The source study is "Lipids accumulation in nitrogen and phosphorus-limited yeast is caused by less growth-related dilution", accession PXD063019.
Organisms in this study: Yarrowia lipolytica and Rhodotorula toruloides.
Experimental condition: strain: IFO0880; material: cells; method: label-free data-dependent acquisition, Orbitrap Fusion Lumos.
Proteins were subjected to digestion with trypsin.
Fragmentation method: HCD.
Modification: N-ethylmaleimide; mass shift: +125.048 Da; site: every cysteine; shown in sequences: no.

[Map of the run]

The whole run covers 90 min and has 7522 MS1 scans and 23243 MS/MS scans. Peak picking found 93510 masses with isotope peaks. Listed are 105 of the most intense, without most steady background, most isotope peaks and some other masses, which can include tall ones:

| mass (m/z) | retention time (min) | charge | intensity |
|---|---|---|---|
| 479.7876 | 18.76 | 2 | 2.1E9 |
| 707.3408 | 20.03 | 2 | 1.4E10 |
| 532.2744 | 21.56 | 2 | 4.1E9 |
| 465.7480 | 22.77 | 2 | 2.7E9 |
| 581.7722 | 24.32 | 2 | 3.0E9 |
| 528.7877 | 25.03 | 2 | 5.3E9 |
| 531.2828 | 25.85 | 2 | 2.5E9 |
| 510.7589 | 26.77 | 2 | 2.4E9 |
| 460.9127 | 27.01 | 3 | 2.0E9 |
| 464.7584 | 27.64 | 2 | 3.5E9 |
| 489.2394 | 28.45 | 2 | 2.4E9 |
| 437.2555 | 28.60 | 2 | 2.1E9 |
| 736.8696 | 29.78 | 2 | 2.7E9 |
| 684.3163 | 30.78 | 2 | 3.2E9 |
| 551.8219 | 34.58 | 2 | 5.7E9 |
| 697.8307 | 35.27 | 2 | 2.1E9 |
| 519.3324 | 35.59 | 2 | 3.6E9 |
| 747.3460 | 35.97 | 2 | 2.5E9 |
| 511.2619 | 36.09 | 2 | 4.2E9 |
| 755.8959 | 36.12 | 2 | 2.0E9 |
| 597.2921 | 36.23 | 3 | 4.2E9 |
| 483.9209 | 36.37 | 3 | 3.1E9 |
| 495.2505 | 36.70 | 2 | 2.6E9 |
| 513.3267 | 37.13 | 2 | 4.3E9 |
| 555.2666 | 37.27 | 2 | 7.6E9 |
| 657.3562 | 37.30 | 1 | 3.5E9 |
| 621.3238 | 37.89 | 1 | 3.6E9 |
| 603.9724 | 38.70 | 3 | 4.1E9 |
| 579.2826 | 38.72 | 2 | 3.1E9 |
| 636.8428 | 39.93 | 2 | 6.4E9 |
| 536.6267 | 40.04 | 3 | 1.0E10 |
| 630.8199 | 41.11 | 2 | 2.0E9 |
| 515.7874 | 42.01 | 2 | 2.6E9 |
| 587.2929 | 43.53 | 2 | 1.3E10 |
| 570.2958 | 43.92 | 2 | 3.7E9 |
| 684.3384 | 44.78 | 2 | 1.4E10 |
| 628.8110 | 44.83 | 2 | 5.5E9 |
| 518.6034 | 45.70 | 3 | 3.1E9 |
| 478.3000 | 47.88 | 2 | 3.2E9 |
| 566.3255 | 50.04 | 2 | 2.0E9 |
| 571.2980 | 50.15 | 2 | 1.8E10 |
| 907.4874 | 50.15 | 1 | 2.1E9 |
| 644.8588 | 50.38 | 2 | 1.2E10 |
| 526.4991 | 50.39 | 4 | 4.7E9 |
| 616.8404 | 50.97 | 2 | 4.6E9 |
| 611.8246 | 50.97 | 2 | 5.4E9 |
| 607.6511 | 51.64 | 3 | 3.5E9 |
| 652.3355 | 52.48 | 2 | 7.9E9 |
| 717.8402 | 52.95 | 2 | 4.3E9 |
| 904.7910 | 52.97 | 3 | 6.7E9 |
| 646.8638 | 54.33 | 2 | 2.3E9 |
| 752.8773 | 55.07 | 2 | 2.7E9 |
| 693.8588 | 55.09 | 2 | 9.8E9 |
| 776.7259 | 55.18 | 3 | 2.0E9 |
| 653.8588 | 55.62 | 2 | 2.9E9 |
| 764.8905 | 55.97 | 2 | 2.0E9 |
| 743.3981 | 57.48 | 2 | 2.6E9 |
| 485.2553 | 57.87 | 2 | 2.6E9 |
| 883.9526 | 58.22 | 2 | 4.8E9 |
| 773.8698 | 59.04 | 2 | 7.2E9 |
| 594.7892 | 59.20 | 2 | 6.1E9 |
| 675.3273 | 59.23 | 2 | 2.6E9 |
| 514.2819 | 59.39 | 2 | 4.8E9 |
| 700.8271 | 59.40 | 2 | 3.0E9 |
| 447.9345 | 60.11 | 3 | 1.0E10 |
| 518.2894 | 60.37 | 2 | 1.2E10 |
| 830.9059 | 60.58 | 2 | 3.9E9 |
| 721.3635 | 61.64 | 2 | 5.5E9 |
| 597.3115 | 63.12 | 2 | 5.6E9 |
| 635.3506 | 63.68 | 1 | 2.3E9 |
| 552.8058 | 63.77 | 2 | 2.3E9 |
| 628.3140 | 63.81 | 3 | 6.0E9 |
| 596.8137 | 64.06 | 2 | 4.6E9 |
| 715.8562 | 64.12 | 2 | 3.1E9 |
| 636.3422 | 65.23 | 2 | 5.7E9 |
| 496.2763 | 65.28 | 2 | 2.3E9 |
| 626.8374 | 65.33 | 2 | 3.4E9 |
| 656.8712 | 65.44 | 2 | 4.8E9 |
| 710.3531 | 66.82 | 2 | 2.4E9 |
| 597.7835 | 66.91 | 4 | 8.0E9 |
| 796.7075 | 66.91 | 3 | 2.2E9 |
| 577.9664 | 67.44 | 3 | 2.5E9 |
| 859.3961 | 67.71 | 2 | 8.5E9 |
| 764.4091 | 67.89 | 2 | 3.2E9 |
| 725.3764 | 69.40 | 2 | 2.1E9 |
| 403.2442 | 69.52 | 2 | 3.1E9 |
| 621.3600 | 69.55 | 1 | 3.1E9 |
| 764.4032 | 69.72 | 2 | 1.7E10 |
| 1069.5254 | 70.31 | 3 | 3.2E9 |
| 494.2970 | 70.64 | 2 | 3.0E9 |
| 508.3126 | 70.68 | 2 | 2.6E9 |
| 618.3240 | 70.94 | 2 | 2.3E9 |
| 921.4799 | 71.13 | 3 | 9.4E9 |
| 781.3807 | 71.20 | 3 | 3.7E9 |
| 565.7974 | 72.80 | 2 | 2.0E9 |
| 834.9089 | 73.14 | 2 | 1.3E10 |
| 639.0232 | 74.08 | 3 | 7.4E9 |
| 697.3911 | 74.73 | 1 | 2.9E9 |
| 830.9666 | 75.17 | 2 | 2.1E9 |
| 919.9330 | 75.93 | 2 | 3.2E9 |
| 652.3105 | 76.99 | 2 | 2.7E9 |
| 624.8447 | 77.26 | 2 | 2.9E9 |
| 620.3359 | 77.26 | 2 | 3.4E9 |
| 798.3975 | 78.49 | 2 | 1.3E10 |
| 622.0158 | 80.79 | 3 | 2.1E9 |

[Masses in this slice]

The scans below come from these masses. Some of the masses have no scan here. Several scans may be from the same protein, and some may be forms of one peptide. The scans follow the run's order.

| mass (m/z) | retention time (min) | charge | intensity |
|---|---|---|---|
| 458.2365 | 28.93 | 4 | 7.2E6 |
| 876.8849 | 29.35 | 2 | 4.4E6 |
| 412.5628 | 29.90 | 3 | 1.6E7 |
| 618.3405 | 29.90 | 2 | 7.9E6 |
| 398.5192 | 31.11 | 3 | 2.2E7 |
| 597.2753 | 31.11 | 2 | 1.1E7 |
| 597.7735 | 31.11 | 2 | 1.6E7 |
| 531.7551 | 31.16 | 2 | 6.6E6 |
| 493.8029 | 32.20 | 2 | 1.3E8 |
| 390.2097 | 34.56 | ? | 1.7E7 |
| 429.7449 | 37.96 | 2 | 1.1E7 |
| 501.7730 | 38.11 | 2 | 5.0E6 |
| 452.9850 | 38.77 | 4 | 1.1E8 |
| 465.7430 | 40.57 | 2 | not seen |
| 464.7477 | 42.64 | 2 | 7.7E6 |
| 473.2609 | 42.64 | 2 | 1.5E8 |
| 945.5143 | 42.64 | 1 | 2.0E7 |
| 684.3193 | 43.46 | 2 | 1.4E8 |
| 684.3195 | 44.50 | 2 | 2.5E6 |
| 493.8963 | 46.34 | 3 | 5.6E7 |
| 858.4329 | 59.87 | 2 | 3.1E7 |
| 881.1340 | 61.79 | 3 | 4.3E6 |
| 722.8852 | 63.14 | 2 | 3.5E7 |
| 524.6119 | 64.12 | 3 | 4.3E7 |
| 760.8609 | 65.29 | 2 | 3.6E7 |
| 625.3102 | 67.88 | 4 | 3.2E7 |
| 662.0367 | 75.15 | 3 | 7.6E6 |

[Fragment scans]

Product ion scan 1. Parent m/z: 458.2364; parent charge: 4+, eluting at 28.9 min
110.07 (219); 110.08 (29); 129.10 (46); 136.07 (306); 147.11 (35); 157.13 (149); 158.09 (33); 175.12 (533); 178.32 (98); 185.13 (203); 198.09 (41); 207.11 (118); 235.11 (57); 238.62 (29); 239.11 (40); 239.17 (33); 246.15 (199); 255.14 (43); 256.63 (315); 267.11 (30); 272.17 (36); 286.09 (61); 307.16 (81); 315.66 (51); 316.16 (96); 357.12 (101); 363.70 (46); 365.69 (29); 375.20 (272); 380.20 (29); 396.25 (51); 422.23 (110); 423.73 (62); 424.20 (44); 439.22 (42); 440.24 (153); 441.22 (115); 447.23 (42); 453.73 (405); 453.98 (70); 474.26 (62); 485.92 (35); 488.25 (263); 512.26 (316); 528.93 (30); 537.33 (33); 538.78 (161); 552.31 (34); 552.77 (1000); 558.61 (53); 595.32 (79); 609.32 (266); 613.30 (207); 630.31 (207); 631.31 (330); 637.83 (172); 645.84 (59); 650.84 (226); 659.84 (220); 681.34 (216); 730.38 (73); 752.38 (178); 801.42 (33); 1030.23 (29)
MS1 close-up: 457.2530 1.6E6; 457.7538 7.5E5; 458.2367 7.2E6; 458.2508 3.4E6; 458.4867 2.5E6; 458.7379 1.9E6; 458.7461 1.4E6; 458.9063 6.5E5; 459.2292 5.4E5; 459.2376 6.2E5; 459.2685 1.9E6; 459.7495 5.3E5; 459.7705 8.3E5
Ion assignments: y1 +R 175.12; y2 +A 246.15; y3 +E 375.20; y4 +H 512.26; y4(2+) 256.63; y5 +T 613.30; y5(2+) 307.16; y6(2+) +L 363.70; y13(3+) 558.61; b6(2+) 423.73; b7(2+) +E 488.25; b8(2+) +E 552.77; b9(2+) +L 609.32; b10(2+) +T 659.84; b11(3+) +H 485.92; b12(3+) +E 528.93; y1-NH3 158.09; b4-NH3 537.33; b10-H2O(2+) 650.84; precursor-H2O(4+) 453.73; precursor-NH3(4+) 453.98; internal-TH 239.11; internal-HE 267.11; imm. H 110.07; imm. Y 136.07
Matches:
  RRLQYEEELTHEAR - firm
Probably co-isolated: YAELYEK/2 at m/z 458.23, with y1 147.11; b2 235.11; y3 439.22; y4 552.31; y5 681.34; y6 752.38

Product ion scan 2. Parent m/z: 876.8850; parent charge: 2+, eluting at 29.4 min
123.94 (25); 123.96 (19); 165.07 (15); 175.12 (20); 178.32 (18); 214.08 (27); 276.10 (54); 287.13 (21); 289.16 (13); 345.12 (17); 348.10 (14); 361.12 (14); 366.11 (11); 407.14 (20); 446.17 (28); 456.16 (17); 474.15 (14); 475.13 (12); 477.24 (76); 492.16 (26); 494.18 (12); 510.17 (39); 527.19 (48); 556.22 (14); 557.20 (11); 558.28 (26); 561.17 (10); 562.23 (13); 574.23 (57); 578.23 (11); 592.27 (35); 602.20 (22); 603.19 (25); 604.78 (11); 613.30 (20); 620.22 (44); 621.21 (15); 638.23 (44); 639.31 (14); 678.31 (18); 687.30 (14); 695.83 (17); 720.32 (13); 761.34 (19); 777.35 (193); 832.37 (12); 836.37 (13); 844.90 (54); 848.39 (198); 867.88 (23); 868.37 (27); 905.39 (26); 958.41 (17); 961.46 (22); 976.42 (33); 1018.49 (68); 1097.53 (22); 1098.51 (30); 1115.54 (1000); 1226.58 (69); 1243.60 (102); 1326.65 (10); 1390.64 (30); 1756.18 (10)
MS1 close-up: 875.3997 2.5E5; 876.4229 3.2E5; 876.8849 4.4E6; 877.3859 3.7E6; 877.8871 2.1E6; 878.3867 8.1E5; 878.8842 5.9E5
Ion assignments: y1 +R 175.12; y2 +N 289.16; y4 +ST 477.24; y5 +D 592.27; y6 +Q 720.32; y7 +G 777.35; y8 +A 848.39; y10 +GL 1018.49; y11 +P 1115.54; y11(2+) 558.28; y12 +Q 1243.60; y13 +M[+15.9949] 1390.64; y13(2+) 695.83; y14(2+) +M 761.34; b5 510.17; b6 +Q 638.23; b9 +PGL 905.39; b10 +A 976.42; y11-H2O 1097.53; y11-NH3 1098.51; y12-NH3 1226.58; y12-H2O(2+) 613.30; b3-H2O 214.08; b4-H2O 345.12; b5-CH4SO 446.17; b5-H2O 492.16; b6-CH4SO 574.23; b6-H2O 620.22; b6-NH3 621.21; b10-H2O 958.41; precursor-H2O(2+) 867.88; precursor-NH3(2+) 868.37; internal-M[+15.9949]Q 276.10; internal-SMM[+15.9949]-H2O 348.10; internal-SMM[+15.9949] 366.11; internal-MM[+15.9949]Q 407.14; internal-SMM[+15.9949]Q 494.18
Matches:
  GSSMM[+15.9949]QPGLAGQDSTNR - firm

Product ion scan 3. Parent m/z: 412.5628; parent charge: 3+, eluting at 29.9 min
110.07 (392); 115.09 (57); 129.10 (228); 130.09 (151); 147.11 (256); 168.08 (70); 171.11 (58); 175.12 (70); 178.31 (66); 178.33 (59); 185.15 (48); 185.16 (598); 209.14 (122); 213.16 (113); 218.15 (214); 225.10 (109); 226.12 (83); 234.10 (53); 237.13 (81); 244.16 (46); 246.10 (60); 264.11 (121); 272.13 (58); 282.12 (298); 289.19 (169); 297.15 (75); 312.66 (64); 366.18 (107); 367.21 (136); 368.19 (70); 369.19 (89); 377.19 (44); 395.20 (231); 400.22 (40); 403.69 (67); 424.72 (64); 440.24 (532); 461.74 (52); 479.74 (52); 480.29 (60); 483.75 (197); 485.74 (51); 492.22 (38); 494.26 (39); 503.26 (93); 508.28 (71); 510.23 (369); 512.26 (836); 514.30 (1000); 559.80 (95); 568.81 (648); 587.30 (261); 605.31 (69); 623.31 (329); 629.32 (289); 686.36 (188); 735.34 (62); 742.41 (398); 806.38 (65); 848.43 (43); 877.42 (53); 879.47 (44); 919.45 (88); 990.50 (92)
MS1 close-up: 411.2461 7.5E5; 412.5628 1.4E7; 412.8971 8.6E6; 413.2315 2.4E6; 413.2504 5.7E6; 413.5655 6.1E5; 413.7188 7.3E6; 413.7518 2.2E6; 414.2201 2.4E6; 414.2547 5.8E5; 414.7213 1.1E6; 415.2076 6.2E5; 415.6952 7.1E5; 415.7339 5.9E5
Ion assignments: y1 +K 147.11; y2 +A 218.15; y3 +A 289.19; y5 +PQ 514.30; y6 +D 629.32; y7 +L 742.41; y8 +H 879.47; y8(2+) 440.24; y9(2+) +S 483.75; y10(2+) +G 512.26; y11(2+) +L 568.81; b2 +VL 213.16; y1-H2O 129.10; y1-NH3 130.09; y4-NH3 400.22; y10-H2O(2+) 503.26; y11-H2O(2+) 559.80; a2 185.16; internal-LG 171.11; internal-SH 225.10; internal-PQ 226.12; internal-GSH-H2O 264.11; internal-GSH 282.12; internal-PQA 297.15; internal-HLD 366.18; internal-PQAA 368.19; internal-LGSH 395.20; imm. H 110.07
Matches:
  VLGSHLDPQAAK - firm

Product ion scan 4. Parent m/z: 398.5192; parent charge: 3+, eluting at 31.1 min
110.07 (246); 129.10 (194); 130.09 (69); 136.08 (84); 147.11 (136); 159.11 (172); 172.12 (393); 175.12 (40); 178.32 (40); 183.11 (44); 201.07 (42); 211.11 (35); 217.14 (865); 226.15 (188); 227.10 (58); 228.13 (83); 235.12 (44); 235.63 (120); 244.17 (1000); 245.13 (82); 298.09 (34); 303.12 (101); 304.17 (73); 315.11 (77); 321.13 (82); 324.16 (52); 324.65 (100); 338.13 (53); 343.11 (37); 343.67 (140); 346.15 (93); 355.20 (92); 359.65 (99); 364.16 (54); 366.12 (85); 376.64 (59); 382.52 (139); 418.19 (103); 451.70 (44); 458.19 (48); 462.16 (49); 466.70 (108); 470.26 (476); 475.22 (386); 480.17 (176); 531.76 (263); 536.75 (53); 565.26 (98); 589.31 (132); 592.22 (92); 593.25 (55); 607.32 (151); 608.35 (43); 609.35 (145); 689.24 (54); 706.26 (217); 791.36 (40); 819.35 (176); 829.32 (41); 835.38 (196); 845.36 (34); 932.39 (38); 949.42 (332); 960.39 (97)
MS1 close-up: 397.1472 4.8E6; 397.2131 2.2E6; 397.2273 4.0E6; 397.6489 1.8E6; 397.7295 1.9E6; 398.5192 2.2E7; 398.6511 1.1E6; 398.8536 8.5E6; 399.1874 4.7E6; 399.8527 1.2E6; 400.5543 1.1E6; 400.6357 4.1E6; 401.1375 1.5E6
Ion assignments: y1 +K 147.11; y2 +P 244.17; y4 +PE 470.26; y4(2+) 235.63; y5 +H 607.32; y5(2+) 304.17; y6 +C 835.38; y6(2+) 418.19; y7 +N 949.42; y7(2+) 475.22; y8(2+) +I 531.76; b2 +MI 245.13; y1-H2O 129.10; y1-NH3 130.09; y2-H2O 226.15; y3-H2O 355.20; y5-H2O 589.31; y7-NH3 932.39; y7-NH3(2+) 466.70; a2 217.14; internal-PE 227.10; internal-IN 228.13; internal-HP 235.12; internal-NC-CO 315.11; internal-PEP 324.16; internal-CH-CO 338.13; internal-NC 343.11; internal-HPE-H2O 346.15; internal-HPE 364.16; internal-CH 366.12; internal-NCH 480.17; internal-CHPE 592.22; internal-INCH 593.25; imm. H 110.07
Matches:
  MINCHPEPK - firm

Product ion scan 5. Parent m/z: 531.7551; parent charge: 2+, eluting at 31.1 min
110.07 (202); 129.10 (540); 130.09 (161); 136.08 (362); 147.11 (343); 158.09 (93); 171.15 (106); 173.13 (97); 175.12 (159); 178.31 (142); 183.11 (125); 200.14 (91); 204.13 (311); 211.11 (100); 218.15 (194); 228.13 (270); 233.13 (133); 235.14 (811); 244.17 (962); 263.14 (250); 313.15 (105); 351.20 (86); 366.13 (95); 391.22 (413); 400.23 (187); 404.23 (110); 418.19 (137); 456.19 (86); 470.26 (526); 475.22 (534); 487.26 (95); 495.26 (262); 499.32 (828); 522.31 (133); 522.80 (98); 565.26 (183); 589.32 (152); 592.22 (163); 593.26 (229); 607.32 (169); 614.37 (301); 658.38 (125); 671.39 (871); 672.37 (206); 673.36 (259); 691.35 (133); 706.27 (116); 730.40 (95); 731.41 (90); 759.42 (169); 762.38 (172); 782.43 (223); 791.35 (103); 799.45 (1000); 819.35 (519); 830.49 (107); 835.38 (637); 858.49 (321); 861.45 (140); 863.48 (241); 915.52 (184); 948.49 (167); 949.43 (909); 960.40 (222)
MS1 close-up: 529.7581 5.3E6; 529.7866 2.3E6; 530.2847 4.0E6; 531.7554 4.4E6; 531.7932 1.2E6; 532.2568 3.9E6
Against scan 4, the neutral mass is about 131.04 Da lighter. Recurring here: that scan's y1, y2, y4, y5, y6, y6(2+), y7 and y7(2+).
Ion assignments: y1 +K 147.11; y2 +P 244.17; y4 +PE 470.26; y5 +H 607.32; y6 +C 835.38; y6(2+) 418.19; y7 +N 949.43; y7(2+) 475.22; b2 +IN 228.13; b3 +C 456.19; b4 +H 593.26; b6 +PE 819.35; y1-H2O 129.10; y1-NH3 130.09; y5-H2O 589.32; b2-NH3 211.11; a2 200.14; a4 565.26; a6 791.35; internal-CHPE 592.22; imm. H 110.07
Matches:
  INCHPEPK - firm

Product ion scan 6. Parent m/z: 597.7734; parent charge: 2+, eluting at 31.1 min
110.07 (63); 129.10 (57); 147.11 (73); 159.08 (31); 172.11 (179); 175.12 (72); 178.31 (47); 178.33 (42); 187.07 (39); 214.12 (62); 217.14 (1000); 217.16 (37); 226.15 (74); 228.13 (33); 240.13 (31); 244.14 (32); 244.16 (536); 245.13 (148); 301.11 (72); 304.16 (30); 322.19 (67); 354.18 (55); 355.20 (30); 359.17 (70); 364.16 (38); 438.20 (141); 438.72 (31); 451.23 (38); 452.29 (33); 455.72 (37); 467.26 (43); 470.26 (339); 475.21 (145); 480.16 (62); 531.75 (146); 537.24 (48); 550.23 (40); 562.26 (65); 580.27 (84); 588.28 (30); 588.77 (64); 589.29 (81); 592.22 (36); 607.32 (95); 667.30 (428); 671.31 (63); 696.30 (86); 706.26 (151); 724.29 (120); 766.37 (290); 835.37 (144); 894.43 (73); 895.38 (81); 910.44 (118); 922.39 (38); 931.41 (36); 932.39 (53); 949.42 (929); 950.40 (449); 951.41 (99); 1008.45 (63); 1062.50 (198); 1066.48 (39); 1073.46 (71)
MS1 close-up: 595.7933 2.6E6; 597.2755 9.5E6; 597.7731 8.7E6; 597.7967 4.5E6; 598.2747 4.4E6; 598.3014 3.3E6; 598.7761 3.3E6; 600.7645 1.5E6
Ion assignments: y1 +K 147.11; y2 +P 244.16; y4 +PE 470.26; y5 +H 607.32; y5(2+) 304.16; y6 +C 835.37; y7 +N 949.42; y7(2+) 475.21; y8 +I 1062.50; y8(2+) 531.75; b2 +MI 245.13; b3 +N 359.17; b5 +CH 724.29; y1-H2O 129.10; y2-H2O 226.15; y3-H2O 355.20; y7-H2O 931.41; a2 217.14; a5 696.30; internal-IN 228.13; internal-HPE 364.16; internal-NCH 480.16; imm. H 110.07
Matches:
  MINCHPEPK with an M+1 precursor - good

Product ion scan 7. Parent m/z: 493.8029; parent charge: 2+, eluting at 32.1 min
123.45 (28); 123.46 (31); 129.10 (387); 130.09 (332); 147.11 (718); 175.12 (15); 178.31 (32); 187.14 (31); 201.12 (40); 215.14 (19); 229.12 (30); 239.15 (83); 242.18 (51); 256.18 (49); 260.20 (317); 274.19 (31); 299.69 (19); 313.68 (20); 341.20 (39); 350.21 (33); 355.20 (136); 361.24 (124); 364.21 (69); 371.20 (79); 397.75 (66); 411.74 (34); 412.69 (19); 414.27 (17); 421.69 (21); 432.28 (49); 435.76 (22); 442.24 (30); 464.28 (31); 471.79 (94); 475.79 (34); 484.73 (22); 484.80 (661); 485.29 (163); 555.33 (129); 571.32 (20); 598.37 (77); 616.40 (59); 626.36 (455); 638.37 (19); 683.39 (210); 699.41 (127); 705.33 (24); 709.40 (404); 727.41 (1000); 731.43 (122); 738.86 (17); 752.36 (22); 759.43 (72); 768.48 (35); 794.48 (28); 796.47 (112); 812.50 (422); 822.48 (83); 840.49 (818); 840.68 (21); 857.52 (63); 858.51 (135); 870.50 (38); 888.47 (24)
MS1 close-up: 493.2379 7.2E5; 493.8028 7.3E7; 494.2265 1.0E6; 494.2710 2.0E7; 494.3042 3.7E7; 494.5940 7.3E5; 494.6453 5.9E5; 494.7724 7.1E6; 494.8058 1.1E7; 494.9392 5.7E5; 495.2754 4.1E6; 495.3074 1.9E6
Ion assignments: y1 +K 147.11; y2 +L 260.20; y3 +T 361.24; y4 +A 432.28; y6 +AL 616.40; y7 +D 731.43; b2 +VR 256.18; b3 +D 371.20; b4 +A 442.24; b5 +L 555.33; b6 +A 626.36; b6(2+) 313.68; b7 +T 727.41; b7(2+) 364.21; b8 +L 840.49; y1-H2O 129.10; y1-NH3 130.09; y2-H2O 242.18; y4-H2O 414.27; y8-NH3 870.50; y8-NH3(2+) 435.76; b2-NH3 239.15; b7-H2O 709.40; b7-H2O(2+) 355.20; b8-H2O 822.48; b8-H2O(2+) 411.74; a6 598.37; a7 699.41; a8 812.50; precursor-H2O(2+) 484.80; precursor-NH3(2+) 485.29; internal-TL-CO 187.14; internal-TL 215.14
Matches:
  VRDALATLK - firm

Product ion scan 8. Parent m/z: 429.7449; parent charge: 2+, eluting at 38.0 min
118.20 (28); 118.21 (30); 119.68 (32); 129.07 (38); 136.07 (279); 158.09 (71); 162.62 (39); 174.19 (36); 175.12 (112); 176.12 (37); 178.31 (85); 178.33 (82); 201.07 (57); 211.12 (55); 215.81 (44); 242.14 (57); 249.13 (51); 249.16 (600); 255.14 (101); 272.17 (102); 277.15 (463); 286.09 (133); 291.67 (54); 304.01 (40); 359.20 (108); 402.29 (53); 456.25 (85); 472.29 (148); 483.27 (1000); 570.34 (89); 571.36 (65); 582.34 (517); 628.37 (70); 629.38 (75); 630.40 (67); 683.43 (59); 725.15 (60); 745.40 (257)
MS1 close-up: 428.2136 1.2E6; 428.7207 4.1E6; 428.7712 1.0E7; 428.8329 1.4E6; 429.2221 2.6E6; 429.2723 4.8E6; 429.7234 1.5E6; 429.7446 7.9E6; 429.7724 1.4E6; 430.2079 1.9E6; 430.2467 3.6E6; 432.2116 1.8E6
Ion assignments: y1 +R 175.12; y2 +P 272.17; y4 +PN 483.27; y4(2+) 242.14; y5 +V 582.34; y5(2+) 291.67; y6 +Y 745.40; b2 +LY 277.15; y1-NH3 158.09; y2-NH3 255.14; a2 249.16; imm. Y 136.07; y1+i 176.12
Matches:
  LYVPNPR - firm

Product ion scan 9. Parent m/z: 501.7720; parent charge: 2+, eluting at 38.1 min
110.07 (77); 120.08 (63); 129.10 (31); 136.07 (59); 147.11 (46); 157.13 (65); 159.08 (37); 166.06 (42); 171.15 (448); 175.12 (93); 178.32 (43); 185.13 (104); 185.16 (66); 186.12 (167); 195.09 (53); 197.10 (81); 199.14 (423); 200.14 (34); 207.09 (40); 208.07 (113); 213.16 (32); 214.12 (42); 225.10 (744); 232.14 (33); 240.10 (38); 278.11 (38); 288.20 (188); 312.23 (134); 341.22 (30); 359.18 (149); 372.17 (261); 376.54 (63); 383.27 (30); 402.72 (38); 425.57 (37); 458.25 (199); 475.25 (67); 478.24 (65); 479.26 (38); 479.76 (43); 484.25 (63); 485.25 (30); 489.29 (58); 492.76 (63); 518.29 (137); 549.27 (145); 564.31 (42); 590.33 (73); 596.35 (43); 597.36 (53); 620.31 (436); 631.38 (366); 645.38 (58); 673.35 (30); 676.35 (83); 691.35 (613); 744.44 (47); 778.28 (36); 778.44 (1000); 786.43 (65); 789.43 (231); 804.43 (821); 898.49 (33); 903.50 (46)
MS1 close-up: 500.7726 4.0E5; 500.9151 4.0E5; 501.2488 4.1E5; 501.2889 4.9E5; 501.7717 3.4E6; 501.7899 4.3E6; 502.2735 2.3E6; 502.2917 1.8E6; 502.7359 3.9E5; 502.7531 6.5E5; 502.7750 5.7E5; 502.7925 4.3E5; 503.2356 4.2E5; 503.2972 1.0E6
Ion assignments: y1 +R 175.12; y2 +I 288.20; y4 +TE 518.29; y5 +L 631.38; y6 +F 778.44; y7(2+) +H 458.25; b2 +SH 225.10; b3 +F 372.17; b4 +L 485.25; b2-H2O 207.09; a2 197.10; precursor-H2O(2+) 492.76; imm. H 110.07; imm. F 120.08
Matches:
  SHFLTEIR - firm

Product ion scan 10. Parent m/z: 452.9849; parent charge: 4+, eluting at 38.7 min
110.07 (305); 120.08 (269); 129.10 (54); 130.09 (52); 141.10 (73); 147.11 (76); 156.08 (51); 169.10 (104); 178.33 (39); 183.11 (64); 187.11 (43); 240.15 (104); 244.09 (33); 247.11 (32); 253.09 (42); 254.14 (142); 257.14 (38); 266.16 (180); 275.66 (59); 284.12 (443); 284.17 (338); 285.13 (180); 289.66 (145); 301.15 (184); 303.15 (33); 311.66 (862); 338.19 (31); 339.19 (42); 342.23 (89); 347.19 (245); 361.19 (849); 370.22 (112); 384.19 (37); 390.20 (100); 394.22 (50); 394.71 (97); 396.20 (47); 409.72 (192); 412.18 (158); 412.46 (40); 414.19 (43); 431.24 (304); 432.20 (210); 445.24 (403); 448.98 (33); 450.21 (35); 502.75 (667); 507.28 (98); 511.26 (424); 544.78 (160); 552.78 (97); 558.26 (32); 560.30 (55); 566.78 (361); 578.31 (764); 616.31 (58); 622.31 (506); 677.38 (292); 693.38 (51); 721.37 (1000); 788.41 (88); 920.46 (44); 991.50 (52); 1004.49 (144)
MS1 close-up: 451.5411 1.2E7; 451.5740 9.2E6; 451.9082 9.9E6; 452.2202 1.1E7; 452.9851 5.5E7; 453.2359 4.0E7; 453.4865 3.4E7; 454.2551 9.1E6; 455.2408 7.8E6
Ion assignments: y1 +K 147.11; y2 +H 284.17; y3 +F 431.24; y4 +F 578.31; y4(2+) 289.66; y5 +V 677.38; y5(2+) 339.19; y7 +DQ 920.46; y8 +A 991.50; y9(2+) +P 544.78; b3 +RNV 370.22; b4 +H 507.28; b4(2+) 254.14; b5 +D 622.31; b5(2+) 311.66; b6 +V 721.37; b6(2+) 361.19; b7(2+) +P 409.72; b8(2+) +A 445.24; b9 +D 1004.49; b9(2+) 502.75; b10(2+) +Q 566.78; b11(2+) +V 616.31; y1-H2O 129.10; y1-NH3 130.09; y2-H2O 266.16; y4-H2O 560.30; y6-NH3 788.41; y6-NH3(2+) 394.71; b5-NH3(2+) 303.15; b10-NH3(2+) 558.26; a3 342.23; a6 693.38; internal-PA-CO 141.10; internal-PA 169.10; internal-DQ 244.09; internal-HD 253.09; internal-FH-CO 257.14; internal-PAD 284.12; internal-FH 285.13; internal-PADQ 412.18; internal-FFH 432.20; imm. H 110.07; imm. F 120.08
Matches:
  RNVHDVPADQVFFHK - firm

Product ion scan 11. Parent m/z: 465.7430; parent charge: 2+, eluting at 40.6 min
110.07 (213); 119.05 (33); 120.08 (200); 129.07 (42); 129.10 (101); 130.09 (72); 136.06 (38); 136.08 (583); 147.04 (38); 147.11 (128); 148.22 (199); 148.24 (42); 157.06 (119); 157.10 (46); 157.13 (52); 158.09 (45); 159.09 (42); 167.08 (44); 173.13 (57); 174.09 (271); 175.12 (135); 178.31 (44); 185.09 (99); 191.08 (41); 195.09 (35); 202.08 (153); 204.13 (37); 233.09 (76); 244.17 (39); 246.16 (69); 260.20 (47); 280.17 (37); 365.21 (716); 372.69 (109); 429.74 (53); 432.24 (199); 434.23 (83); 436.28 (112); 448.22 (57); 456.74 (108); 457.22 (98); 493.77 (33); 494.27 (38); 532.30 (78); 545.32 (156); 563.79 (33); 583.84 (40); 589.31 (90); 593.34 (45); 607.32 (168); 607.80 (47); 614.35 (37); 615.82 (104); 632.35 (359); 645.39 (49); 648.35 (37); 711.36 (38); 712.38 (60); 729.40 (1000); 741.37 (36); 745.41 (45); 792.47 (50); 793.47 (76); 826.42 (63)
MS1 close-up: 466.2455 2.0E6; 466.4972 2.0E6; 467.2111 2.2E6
Ion assignments: y1 +R 175.12; y2 +A 246.16; y3 +W 432.24; y4 +L 545.32; y5 +S 632.35; y6 +P 729.40; y6(2+) 365.21; b2 +NS 202.08; y1-NH3 158.09; y6-NH3 712.38; a2 174.09; precursor-H2O(2+) 456.74; internal-SP-CO 157.10; internal-SP-H2O 167.08; internal-SP 185.09; imm. W 159.09
Matches:
  NSPSLWAR - firm

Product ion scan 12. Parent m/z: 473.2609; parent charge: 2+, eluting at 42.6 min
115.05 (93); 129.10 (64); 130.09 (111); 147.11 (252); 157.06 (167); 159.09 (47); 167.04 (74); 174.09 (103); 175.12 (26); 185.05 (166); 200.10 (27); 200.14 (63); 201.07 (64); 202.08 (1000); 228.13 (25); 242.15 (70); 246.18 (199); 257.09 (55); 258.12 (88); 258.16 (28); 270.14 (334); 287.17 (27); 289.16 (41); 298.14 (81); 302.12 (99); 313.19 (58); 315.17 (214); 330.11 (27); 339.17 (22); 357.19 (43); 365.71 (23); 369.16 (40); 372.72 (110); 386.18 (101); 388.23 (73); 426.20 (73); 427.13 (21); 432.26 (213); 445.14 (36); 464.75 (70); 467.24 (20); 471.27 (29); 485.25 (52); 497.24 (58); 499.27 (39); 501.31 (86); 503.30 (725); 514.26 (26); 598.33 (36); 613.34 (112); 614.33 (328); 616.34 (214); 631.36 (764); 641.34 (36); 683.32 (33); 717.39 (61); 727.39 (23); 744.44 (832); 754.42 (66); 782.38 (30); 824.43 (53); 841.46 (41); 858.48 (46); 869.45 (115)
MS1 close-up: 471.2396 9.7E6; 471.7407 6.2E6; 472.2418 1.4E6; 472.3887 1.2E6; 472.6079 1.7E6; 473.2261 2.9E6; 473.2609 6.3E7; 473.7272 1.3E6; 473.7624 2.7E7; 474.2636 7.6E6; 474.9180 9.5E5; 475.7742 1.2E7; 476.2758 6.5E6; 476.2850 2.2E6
Ion assignments: y1 +K 147.11; y2 +V 246.18; y3 +W 432.26; y4 +A 503.30; y5 +Q 631.36; y6 +I 744.44; y6(2+) 372.72; y7 +N 858.48; b2 +SN 202.08; b3 +I 315.17; b5 +QA 514.26; y1-H2O 129.10; y1-NH3 130.09; y5-NH3 614.33; y7-NH3 841.46; b2-NH3 185.05; b3-NH3 298.14; b4-NH3 426.20; b5-NH3 497.24; b6-NH3 683.32; b7-NH3 782.38; a2 174.09; a3 287.17; precursor-NH3(2+) 464.75; internal-QA 200.10; internal-NI-CO 200.14; internal-NI 228.13; internal-IQ 242.15; internal-AW 258.12; internal-IQA 313.19; internal-AWV 357.19; internal-QAW 386.18; internal-QAWV 485.25; internal-IQAW 499.27; imm. W 159.09
Matches:
  SNIQAWVK - firm

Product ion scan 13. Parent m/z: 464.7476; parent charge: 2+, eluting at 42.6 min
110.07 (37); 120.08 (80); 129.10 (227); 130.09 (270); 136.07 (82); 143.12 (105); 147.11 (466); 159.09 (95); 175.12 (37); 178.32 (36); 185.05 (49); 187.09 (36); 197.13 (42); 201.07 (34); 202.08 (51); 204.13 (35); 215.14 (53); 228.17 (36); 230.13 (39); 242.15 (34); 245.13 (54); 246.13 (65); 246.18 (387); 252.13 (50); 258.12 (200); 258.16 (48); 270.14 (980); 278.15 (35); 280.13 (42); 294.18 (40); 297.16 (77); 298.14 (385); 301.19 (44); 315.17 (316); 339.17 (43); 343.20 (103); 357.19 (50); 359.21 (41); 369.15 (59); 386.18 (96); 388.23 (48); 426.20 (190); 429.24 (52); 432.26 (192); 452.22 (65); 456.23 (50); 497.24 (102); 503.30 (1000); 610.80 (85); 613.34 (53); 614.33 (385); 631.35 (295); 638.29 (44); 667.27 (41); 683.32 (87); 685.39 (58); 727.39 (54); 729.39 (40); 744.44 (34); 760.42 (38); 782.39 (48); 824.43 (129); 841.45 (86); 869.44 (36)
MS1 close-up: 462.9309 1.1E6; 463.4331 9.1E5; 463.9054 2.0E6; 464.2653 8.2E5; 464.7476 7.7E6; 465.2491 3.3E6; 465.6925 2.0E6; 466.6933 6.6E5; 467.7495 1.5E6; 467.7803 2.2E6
Against scan 12, this peptide measures about 17.03 Da lighter. Shared peaks include that scan's y1, y2, y3, y4, y5 and y6. Moved by the same mass: scan 12's b2 to 185.05, b3 to 298.14, b5 to 497.24, y7 to 841.45.
Ion assignments: y1 +K 147.11; y2 +V 246.18; y3 +W 432.26; y4 +A 503.30; y5 +Q 631.35; y6 +I 744.44; y7 +N[-17.0265] 841.45; b2 +SN[-17.0265] 185.05; b3 +I 298.14; b4 +Q 426.20; b5 +A 497.24; b6 +W 683.32; b7 +V 782.39; y1-H2O 129.10; y1-NH3 130.09; y2-H2O 228.17; y5-NH3 614.33; y7-NH3 824.43; b3-H2O 280.13; a3 270.14; precursor-NH3(2+) 456.23; internal-AW-CO 230.13; internal-IQ 242.15; internal-AW 258.12; internal-N[-17.0265]IQ 339.17; internal-AWV 357.19; internal-QAW 386.18; imm. W 159.09
Matches:
  SN[-17.0265]IQAWVK - fair

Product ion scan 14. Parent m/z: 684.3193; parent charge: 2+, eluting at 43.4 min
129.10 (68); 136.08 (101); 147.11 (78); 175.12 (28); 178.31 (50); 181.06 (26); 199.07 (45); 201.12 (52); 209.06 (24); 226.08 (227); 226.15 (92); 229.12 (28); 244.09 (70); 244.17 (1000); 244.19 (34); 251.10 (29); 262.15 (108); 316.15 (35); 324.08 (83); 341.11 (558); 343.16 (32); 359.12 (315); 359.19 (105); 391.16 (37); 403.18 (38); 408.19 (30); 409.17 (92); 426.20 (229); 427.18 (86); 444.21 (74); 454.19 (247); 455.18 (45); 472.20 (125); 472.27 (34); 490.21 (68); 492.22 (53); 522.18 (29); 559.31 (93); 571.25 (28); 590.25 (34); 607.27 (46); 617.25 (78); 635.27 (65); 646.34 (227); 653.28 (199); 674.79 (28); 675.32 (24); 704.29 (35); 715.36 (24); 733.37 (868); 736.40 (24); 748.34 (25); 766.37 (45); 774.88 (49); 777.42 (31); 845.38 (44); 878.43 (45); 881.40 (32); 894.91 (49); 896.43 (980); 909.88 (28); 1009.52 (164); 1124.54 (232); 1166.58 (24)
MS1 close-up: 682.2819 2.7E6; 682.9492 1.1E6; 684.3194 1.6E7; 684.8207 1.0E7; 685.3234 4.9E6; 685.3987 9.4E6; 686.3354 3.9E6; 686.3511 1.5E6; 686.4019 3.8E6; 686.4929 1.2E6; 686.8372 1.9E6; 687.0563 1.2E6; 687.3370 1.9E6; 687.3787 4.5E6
Ion assignments: y1 +K 147.11; y2 +P 244.17; y3 +D 359.19; y4 +L 472.27; y5 +S 559.31; y6 +S 646.34; y7 +S 733.37; y8 +Y 896.43; y9 +L 1009.52; y10 +D 1124.54; b2 +EN 244.09; b3 +D 359.12; b4 +L 472.20; b5 +Y 635.27; y1-H2O 129.10; y2-H2O 226.15; y7-H2O 715.36; y8-H2O 878.43; b2-H2O 226.08; b3-H2O 341.11; b4-H2O 454.19; b4-NH3 455.18; b5-H2O 617.25; b6-H2O 704.29; a4 444.21; a5 607.27; precursor-H2O(2+) 675.32; internal-SL 201.12; internal-DL 229.12; internal-YS 251.10; internal-NDL 343.16; internal-SSLD 403.18; imm. Y 136.08
Matches:
  ENDLYSSSLDPK - firm

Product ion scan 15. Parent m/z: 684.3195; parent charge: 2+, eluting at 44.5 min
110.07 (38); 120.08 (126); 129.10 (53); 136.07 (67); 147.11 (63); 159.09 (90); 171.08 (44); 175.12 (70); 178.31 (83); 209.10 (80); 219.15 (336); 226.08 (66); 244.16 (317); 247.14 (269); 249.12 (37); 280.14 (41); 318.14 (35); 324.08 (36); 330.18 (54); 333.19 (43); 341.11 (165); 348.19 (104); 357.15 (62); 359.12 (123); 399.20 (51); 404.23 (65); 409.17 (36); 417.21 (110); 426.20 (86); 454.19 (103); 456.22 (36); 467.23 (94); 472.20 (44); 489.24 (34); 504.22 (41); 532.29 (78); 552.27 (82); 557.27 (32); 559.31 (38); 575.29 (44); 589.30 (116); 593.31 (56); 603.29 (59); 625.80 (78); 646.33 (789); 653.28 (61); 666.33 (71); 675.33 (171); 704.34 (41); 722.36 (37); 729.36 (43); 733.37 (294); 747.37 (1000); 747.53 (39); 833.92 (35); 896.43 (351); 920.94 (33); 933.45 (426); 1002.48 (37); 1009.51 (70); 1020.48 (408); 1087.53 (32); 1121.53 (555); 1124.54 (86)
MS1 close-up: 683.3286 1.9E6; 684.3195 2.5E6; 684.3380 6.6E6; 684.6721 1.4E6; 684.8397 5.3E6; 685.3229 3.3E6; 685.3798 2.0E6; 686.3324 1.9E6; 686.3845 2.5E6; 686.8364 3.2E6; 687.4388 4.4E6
Same precursor as scan 14. Shared peaks include that scan's y1, y2, y5, y6, y7, y8, y9 and y10.
Ion assignments: y1 +K 147.11; y2 +P 244.16; y5 +SLD 559.31; y6 +S 646.33; y7 +S 733.37; y8 +Y 896.43; y9 +L 1009.51; y10 +D 1124.54; b3 +END 359.12; b4 +L 472.20; y1-H2O 129.10; b2-H2O 226.08; b3-H2O 341.11; b4-H2O 454.19; imm. Y 136.07
Matches:
  ENDLYSSSLDPK - firm

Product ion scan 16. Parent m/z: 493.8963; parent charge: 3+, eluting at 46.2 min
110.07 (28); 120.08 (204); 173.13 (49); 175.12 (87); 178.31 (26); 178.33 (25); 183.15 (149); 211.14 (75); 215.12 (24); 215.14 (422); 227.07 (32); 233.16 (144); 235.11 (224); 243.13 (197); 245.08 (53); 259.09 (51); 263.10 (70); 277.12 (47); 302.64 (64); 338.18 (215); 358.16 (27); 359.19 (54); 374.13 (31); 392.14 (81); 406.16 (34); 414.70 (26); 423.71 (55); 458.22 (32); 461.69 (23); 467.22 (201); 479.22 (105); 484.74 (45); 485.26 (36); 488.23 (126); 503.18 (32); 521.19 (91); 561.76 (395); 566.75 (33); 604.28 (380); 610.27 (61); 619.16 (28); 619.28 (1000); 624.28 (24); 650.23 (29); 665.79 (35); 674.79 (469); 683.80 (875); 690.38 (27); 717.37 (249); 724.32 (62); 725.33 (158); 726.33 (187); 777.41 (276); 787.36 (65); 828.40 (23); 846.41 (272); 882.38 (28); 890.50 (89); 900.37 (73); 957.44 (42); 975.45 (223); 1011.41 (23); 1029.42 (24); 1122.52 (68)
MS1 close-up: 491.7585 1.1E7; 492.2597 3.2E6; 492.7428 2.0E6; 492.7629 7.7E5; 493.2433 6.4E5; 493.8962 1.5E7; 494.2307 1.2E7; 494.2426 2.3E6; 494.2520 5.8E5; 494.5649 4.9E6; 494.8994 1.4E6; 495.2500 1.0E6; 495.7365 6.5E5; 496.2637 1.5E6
Ion assignments: y1 +R 175.12; y2 +Y 338.18; y3 +E 467.22; y4 +H 604.28; y4(2+) 302.64; y5 +L 717.37; y5(2+) 359.19; y6 +E 846.41; y6(2+) 423.71; y7 +E 975.45; y7(2+) 488.23; y8 +F 1122.52; y8(2+) 561.76; y9(2+) +D 619.28; y10(2+) +E 683.80; b2 +IE 243.13; b3 +D 358.16; y6-H2O 828.40; y6-H2O(2+) 414.70; y7-H2O 957.44; y7-H2O(2+) 479.22; y9-H2O(2+) 610.27; y10-H2O(2+) 674.79; a2 215.14; internal-ED-H2O 227.07; internal-DF-CO 235.11; internal-ED 245.08; internal-EE 259.09; internal-DF 263.10; internal-FE 277.12; internal-EDF-H2O 374.13; internal-EDF 392.14; internal-FEE 406.16; internal-EDFE 521.19; imm. H 110.07; imm. F 120.08
Matches:
  IEDFEELHEYR - firm

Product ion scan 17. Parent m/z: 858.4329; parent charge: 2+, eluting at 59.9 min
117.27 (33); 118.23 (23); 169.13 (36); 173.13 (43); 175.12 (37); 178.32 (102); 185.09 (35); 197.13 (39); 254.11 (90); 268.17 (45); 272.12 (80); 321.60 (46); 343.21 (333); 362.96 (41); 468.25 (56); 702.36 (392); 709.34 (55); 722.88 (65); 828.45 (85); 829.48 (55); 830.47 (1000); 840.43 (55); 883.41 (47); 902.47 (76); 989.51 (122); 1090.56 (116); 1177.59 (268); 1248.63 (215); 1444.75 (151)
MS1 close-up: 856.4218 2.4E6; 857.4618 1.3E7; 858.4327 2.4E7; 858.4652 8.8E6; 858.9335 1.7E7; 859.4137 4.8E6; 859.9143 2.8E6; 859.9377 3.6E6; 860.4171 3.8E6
Ion assignments: y1 +R 175.12; y3 +PA 343.21; y6 +PFD 702.36; y8 +SI 902.47; y9 +S 989.51; y10 +T 1090.56; y11 +S 1177.59; y12 +A 1248.63; y14 +PV 1444.75; y14(2+) 722.88; b2 +PS 185.09; b3 +S 272.12; b5 +PV 468.25; b3-H2O 254.11; b10-H2O 883.41; internal-PV-CO 169.13; internal-PV 197.13; internal-PVA 268.17
Matches:
  PSSPVASTSSIPFDPAR - firm

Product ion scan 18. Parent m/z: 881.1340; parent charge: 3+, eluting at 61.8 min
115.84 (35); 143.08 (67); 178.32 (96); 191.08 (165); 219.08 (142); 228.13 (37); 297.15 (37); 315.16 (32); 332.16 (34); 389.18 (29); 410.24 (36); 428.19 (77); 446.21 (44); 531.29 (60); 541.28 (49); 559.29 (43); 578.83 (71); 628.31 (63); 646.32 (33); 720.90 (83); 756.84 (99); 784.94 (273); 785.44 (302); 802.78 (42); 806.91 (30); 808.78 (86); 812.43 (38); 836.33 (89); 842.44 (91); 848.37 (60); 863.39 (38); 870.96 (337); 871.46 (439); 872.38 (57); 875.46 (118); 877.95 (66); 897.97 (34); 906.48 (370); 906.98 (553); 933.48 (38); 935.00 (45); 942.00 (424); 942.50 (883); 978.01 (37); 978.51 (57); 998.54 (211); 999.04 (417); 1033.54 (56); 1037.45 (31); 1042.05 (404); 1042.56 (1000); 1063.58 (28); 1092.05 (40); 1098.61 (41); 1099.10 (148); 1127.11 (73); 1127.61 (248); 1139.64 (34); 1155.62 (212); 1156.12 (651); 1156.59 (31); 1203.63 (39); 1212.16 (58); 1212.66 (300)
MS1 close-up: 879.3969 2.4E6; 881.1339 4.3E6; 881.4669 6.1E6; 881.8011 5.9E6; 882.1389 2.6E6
Ion assignments: y10(2+) 578.83; y14(2+) 720.90; y16(2+) +GA 784.94; y17(2+) +D 842.44; y18(2+) +G 870.96; y19(2+) +A 906.48; y20(2+) +A 942.00; y21(2+) +L 998.54; y22(2+) +S 1042.05; y23(2+) +L 1098.61; y24(2+) +G 1127.11; y25(2+) +G 1155.62; y26(2+) +L 1212.16; b2 +SM 219.08; b3 +L 332.16; b4 +G 389.18; b5 +G 446.21; b6 +L 559.29; b7 +S 646.32; y10-NH3 1139.64; y19-NH3(2+) 897.97; y20-NH3(2+) 933.48; y22-NH3(2+) 1033.54; y26-NH3(2+) 1203.63; b5-H2O 428.19; b6-H2O 541.28; b7-H2O 628.31; b9-H2O 812.43; a2 191.08; a6 531.29; precursor-NH3(3+) 875.46; internal-LGG 228.13; internal-GGLS 315.16; y16(2+)+i 785.44; y18(2+)+i 871.46; y19(2+)+i 906.98; y20(2+)+i 942.50; y21(2+)+i 999.04
Matches:
  SMLGGLSLAAGDGAGGAVPTSRPARPFK - good

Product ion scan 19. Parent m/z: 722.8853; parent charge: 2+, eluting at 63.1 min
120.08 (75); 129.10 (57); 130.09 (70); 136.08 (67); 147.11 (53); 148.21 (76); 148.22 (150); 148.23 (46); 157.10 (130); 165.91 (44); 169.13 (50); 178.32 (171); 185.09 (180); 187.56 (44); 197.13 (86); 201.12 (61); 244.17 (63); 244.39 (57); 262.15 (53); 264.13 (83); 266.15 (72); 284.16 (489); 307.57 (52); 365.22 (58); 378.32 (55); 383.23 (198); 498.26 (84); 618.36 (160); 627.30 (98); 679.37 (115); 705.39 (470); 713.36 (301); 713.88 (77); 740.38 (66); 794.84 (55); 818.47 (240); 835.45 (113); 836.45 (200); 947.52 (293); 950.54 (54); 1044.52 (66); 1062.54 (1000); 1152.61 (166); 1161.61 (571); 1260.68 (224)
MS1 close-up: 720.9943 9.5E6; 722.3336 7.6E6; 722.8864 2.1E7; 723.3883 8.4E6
Ion assignments: y2 +SR 262.15; y6 618.36; y7 +S 705.39; y8 +L 818.47; y9 +E 947.52; y10 +D 1062.54; y11 +V 1161.61; y12 +V 1260.68; y13(2+) +P 679.37; b2 +SP 185.09; b3 +V 284.16; b4 +V 383.23; b5 +D 498.26; b6 +E 627.30; b7 +L 740.38; y10-H2O 1044.52; b3-H2O 266.15; b4-H2O 365.22; a2 157.10; precursor-H2O(2+) 713.88; internal-PV-CO 169.13; internal-PV 197.13; internal-LS 201.12
Matches:
  SPVVDELSGSVLSR - firm

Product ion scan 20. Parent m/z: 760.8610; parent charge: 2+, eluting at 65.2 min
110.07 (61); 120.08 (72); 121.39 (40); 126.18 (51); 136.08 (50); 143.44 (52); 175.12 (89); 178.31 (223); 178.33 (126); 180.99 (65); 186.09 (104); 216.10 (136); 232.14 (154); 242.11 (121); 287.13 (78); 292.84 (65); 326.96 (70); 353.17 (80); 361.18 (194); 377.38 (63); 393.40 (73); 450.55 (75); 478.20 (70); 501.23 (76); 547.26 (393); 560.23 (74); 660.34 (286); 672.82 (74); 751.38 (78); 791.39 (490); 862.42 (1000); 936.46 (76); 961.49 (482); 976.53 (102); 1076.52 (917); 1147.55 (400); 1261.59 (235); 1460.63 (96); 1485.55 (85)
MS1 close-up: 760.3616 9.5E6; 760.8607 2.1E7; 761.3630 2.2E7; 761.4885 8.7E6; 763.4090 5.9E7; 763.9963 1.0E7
Ion assignments: y1 +R 175.12; y2 +G 232.14; y3 +E 361.18; y4 +W 547.26; y5 +L 660.34; y6 +M 791.39; y7 +A 862.42; y8 +V 961.49; y9 +D 1076.52; y10 +A 1147.55; y11 +N 1261.59; b6 560.23; y12-H2O(2+) 672.82; b3-H2O 242.11; internal-NA 186.09; internal-TN 216.10; internal-TNA 287.13
Matches:
  ASTNADVAMLWEGR - firm

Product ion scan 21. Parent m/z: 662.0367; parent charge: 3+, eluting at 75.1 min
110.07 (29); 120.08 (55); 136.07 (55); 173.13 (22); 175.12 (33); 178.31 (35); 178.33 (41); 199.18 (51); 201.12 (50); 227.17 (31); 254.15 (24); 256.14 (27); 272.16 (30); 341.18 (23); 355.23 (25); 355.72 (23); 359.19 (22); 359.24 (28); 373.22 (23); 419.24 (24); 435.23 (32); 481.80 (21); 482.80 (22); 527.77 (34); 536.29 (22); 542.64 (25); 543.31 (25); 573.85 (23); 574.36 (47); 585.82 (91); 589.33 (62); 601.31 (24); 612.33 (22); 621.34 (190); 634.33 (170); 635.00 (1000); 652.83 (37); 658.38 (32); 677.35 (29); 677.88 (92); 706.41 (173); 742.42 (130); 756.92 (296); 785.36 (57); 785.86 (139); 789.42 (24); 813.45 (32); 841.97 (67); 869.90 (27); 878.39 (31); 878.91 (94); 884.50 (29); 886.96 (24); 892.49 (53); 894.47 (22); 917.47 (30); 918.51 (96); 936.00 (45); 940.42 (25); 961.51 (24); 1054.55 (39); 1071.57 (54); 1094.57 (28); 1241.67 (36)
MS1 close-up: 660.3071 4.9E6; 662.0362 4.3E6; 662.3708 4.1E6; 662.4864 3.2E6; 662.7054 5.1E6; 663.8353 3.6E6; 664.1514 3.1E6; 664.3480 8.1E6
Ion assignments: y1 +R 175.12; y3 +AL 359.24; y8 918.51; y9 +H[+15.9949] 1071.57; y9(2+) 536.29; y10(2+) +V 585.82; y11 +A 1241.67; y11(2+) 621.34; y12(2+) +L 677.88; y14(2+) +TG 756.92; y15(2+) +I 813.45; y16(2+) +G 841.97; y17(2+) +T 892.49; y18(2+) +S 936.00; b2 +LS 201.12; b4 +TG 359.19; y9-NH3 1054.55; y9-NH3(2+) 527.77; b4-H2O 341.18; b7-H2O 612.33; a2 173.13; internal-TGI-H2O 254.15; internal-TGI 272.16; internal-PLHA 419.24; imm. H 110.07
Matches:
  LSTGITGLAVH[+15.9949]PDPLHALR - fair
  LSTGITGLAVHPDPLH[+15.9949]ALR - speculative
The fragments leave the site open.

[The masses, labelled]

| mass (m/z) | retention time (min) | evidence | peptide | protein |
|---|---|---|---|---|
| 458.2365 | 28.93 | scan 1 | RRLQYEEELTHEAR | BY PROTMAP: gi|472583240|gb|EMS20883.1| pre-mRNA-splicing factor CLF1 [Rhodosporidium toruloides NP11] gi|647401787|emb|CDR48142.1| RHTO0S16e02168g1_1 [Rhodosporidium toruloides] (A0A0K3C9K1) |
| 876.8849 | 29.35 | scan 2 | GSSMM[+15.9949]QPGLAGQDSTNR | CBF/Mak21 family-domain containing protein (A0A2T0AGQ8) |
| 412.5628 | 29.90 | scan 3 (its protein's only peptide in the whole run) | VLGSHLDPQAAK | Uncharacterized protein (A0A0K3CJY8) (rests on one peptide) |
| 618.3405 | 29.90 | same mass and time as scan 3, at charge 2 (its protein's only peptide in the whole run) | VLGSHLDPQAAK | Uncharacterized protein (A0A0K3CJY8) (rests on one peptide) |
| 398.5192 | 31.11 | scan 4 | MINCHPEPK | BY PROTMAP: gi|472583240|gb|EMS20883.1| pre-mRNA-splicing factor CLF1 [Rhodosporidium toruloides NP11] gi|647401787|emb|CDR48142.1| RHTO0S16e02168g1_1 [Rhodosporidium toruloides] (A0A0K3C9K1) |
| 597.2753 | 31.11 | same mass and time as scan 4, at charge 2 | MINCHPEPK | BY PROTMAP: gi|472583240|gb|EMS20883.1| pre-mRNA-splicing factor CLF1 [Rhodosporidium toruloides NP11] gi|647401787|emb|CDR48142.1| RHTO0S16e02168g1_1 [Rhodosporidium toruloides] (A0A0K3C9K1) |
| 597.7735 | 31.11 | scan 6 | MINCHPEPK with an M+1 precursor | BY PROTMAP: gi|472583240|gb|EMS20883.1| pre-mRNA-splicing factor CLF1 [Rhodosporidium toruloides NP11] gi|647401787|emb|CDR48142.1| RHTO0S16e02168g1_1 [Rhodosporidium toruloides] (A0A0K3C9K1) |
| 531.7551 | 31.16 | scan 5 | INCHPEPK | BY PROTMAP: gi|472583240|gb|EMS20883.1| pre-mRNA-splicing factor CLF1 [Rhodosporidium toruloides NP11] gi|647401787|emb|CDR48142.1| RHTO0S16e02168g1_1 [Rhodosporidium toruloides] (A0A0K3C9K1) |
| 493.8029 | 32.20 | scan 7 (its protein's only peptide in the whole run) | VRDALATLK | Signal recognition particle subunit SRP68 (A0A0K3CEU5) (rests on one peptide) |
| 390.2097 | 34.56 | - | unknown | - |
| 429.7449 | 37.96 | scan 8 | LYVPNPR | Mitochondrial distribution and morphology protein 10 (A0A0K3CJ28) |
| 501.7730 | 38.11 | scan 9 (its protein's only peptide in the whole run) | SHFLTEIR | Proteophosphoglycan 5 (A0A2T0AFM0) (rests on one peptide) |
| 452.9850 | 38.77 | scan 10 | RNVHDVPADQVFFHK | CBF/Mak21 family-domain containing protein (A0A2T0AGQ8) |
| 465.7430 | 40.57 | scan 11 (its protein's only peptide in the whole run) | NSPSLWAR | RHTO0S06e03268g1_1 (A0A061AWL1) (rests on one peptide) |
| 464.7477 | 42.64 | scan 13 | SN[-17.0265]IQAWVK (uncertain) | BY PROTMAP: gi|472583240|gb|EMS20883.1| pre-mRNA-splicing factor CLF1 [Rhodosporidium toruloides NP11] gi|647401787|emb|CDR48142.1| RHTO0S16e02168g1_1 [Rhodosporidium toruloides] (A0A0K3C9K1), if the peptide is right |
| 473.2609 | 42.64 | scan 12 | SNIQAWVK | BY PROTMAP: gi|472583240|gb|EMS20883.1| pre-mRNA-splicing factor CLF1 [Rhodosporidium toruloides NP11] gi|647401787|emb|CDR48142.1| RHTO0S16e02168g1_1 [Rhodosporidium toruloides] (A0A0K3C9K1) |
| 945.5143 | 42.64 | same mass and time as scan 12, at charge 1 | SNIQAWVK | BY PROTMAP: gi|472583240|gb|EMS20883.1| pre-mRNA-splicing factor CLF1 [Rhodosporidium toruloides NP11] gi|647401787|emb|CDR48142.1| RHTO0S16e02168g1_1 [Rhodosporidium toruloides] (A0A0K3C9K1) |
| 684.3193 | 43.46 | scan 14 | ENDLYSSSLDPK | CBF/Mak21 family-domain containing protein (A0A2T0AGQ8) |
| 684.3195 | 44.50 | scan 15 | ENDLYSSSLDPK | CBF/Mak21 family-domain containing protein (A0A2T0AGQ8) |
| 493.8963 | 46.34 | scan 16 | IEDFEELHEYR | BY PROTMAP: gi|472583240|gb|EMS20883.1| pre-mRNA-splicing factor CLF1 [Rhodosporidium toruloides NP11] gi|647401787|emb|CDR48142.1| RHTO0S16e02168g1_1 [Rhodosporidium toruloides] (A0A0K3C9K1) |
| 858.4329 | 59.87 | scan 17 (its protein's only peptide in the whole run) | PSSPVASTSSIPFDPAR | Putative Phosphoadenylyl-sulfate reductase Thioredoxin (A0A0K3CRW2) (rests on one peptide) |
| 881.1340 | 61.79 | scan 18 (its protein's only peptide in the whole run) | SMLGGLSLAAGDGAGGAVPTSRPARPFK | a variant or close relative of Glycoside hydrolase, family 5 (A0A511KH10) (rests on one peptide) |
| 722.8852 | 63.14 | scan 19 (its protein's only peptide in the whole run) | SPVVDELSGSVLSR | Dopey, N-terminal-domain containing protein (A0A0K3C9K5) (rests on one peptide) |
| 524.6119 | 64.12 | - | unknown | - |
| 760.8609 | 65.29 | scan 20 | ASTNADVAMLWEGR | Mitochondrial distribution and morphology protein 10 (A0A0K3CJ28) |
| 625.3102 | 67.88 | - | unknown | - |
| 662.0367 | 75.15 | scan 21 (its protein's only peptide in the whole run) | LSTGITGLAVH[+15.9949]PDPLHALR (uncertain) | NADH dehydrogenase (Ubiquinone) 1 alpha subcomplex 5 (A0A511K6P8), if the peptide is right (rests on one peptide) |

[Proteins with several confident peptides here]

- Scans 1, 4, 5, 6, 12 and 16: 5 peptides of BY PROTMAP: gi|472583240|gb|EMS20883.1| pre-mRNA-splicing factor CLF1 [Rhodosporidium toruloides NP11] gi|647401787|emb|CDR48142.1| RHTO0S16e02168g1_1 [Rhodosporidium toruloides] (FGENESH: predicted gene_2.240, A0A0K3C9K1). These scans cover residues 43-53, 69-76, 198-206 and 309-322 of its 737 residues. Scan 13 may belong here too.
- Scans 2, 10, 14 and 15: 3 peptides of CBF/Mak21 family-domain containing protein (AAT19DRAFT_12600, A0A2T0AGQ8). These scans cover residues 251-262, 881-897 and 922-936 of its 1161 residues.
- Scans 8 and 20: 2 peptides of Mitochondrial distribution and morphology protein 10 (FGENESH: predicted gene_9.155, A0A0K3CJ28). These scans cover residues 162-168 and 452-465 of its 503 residues.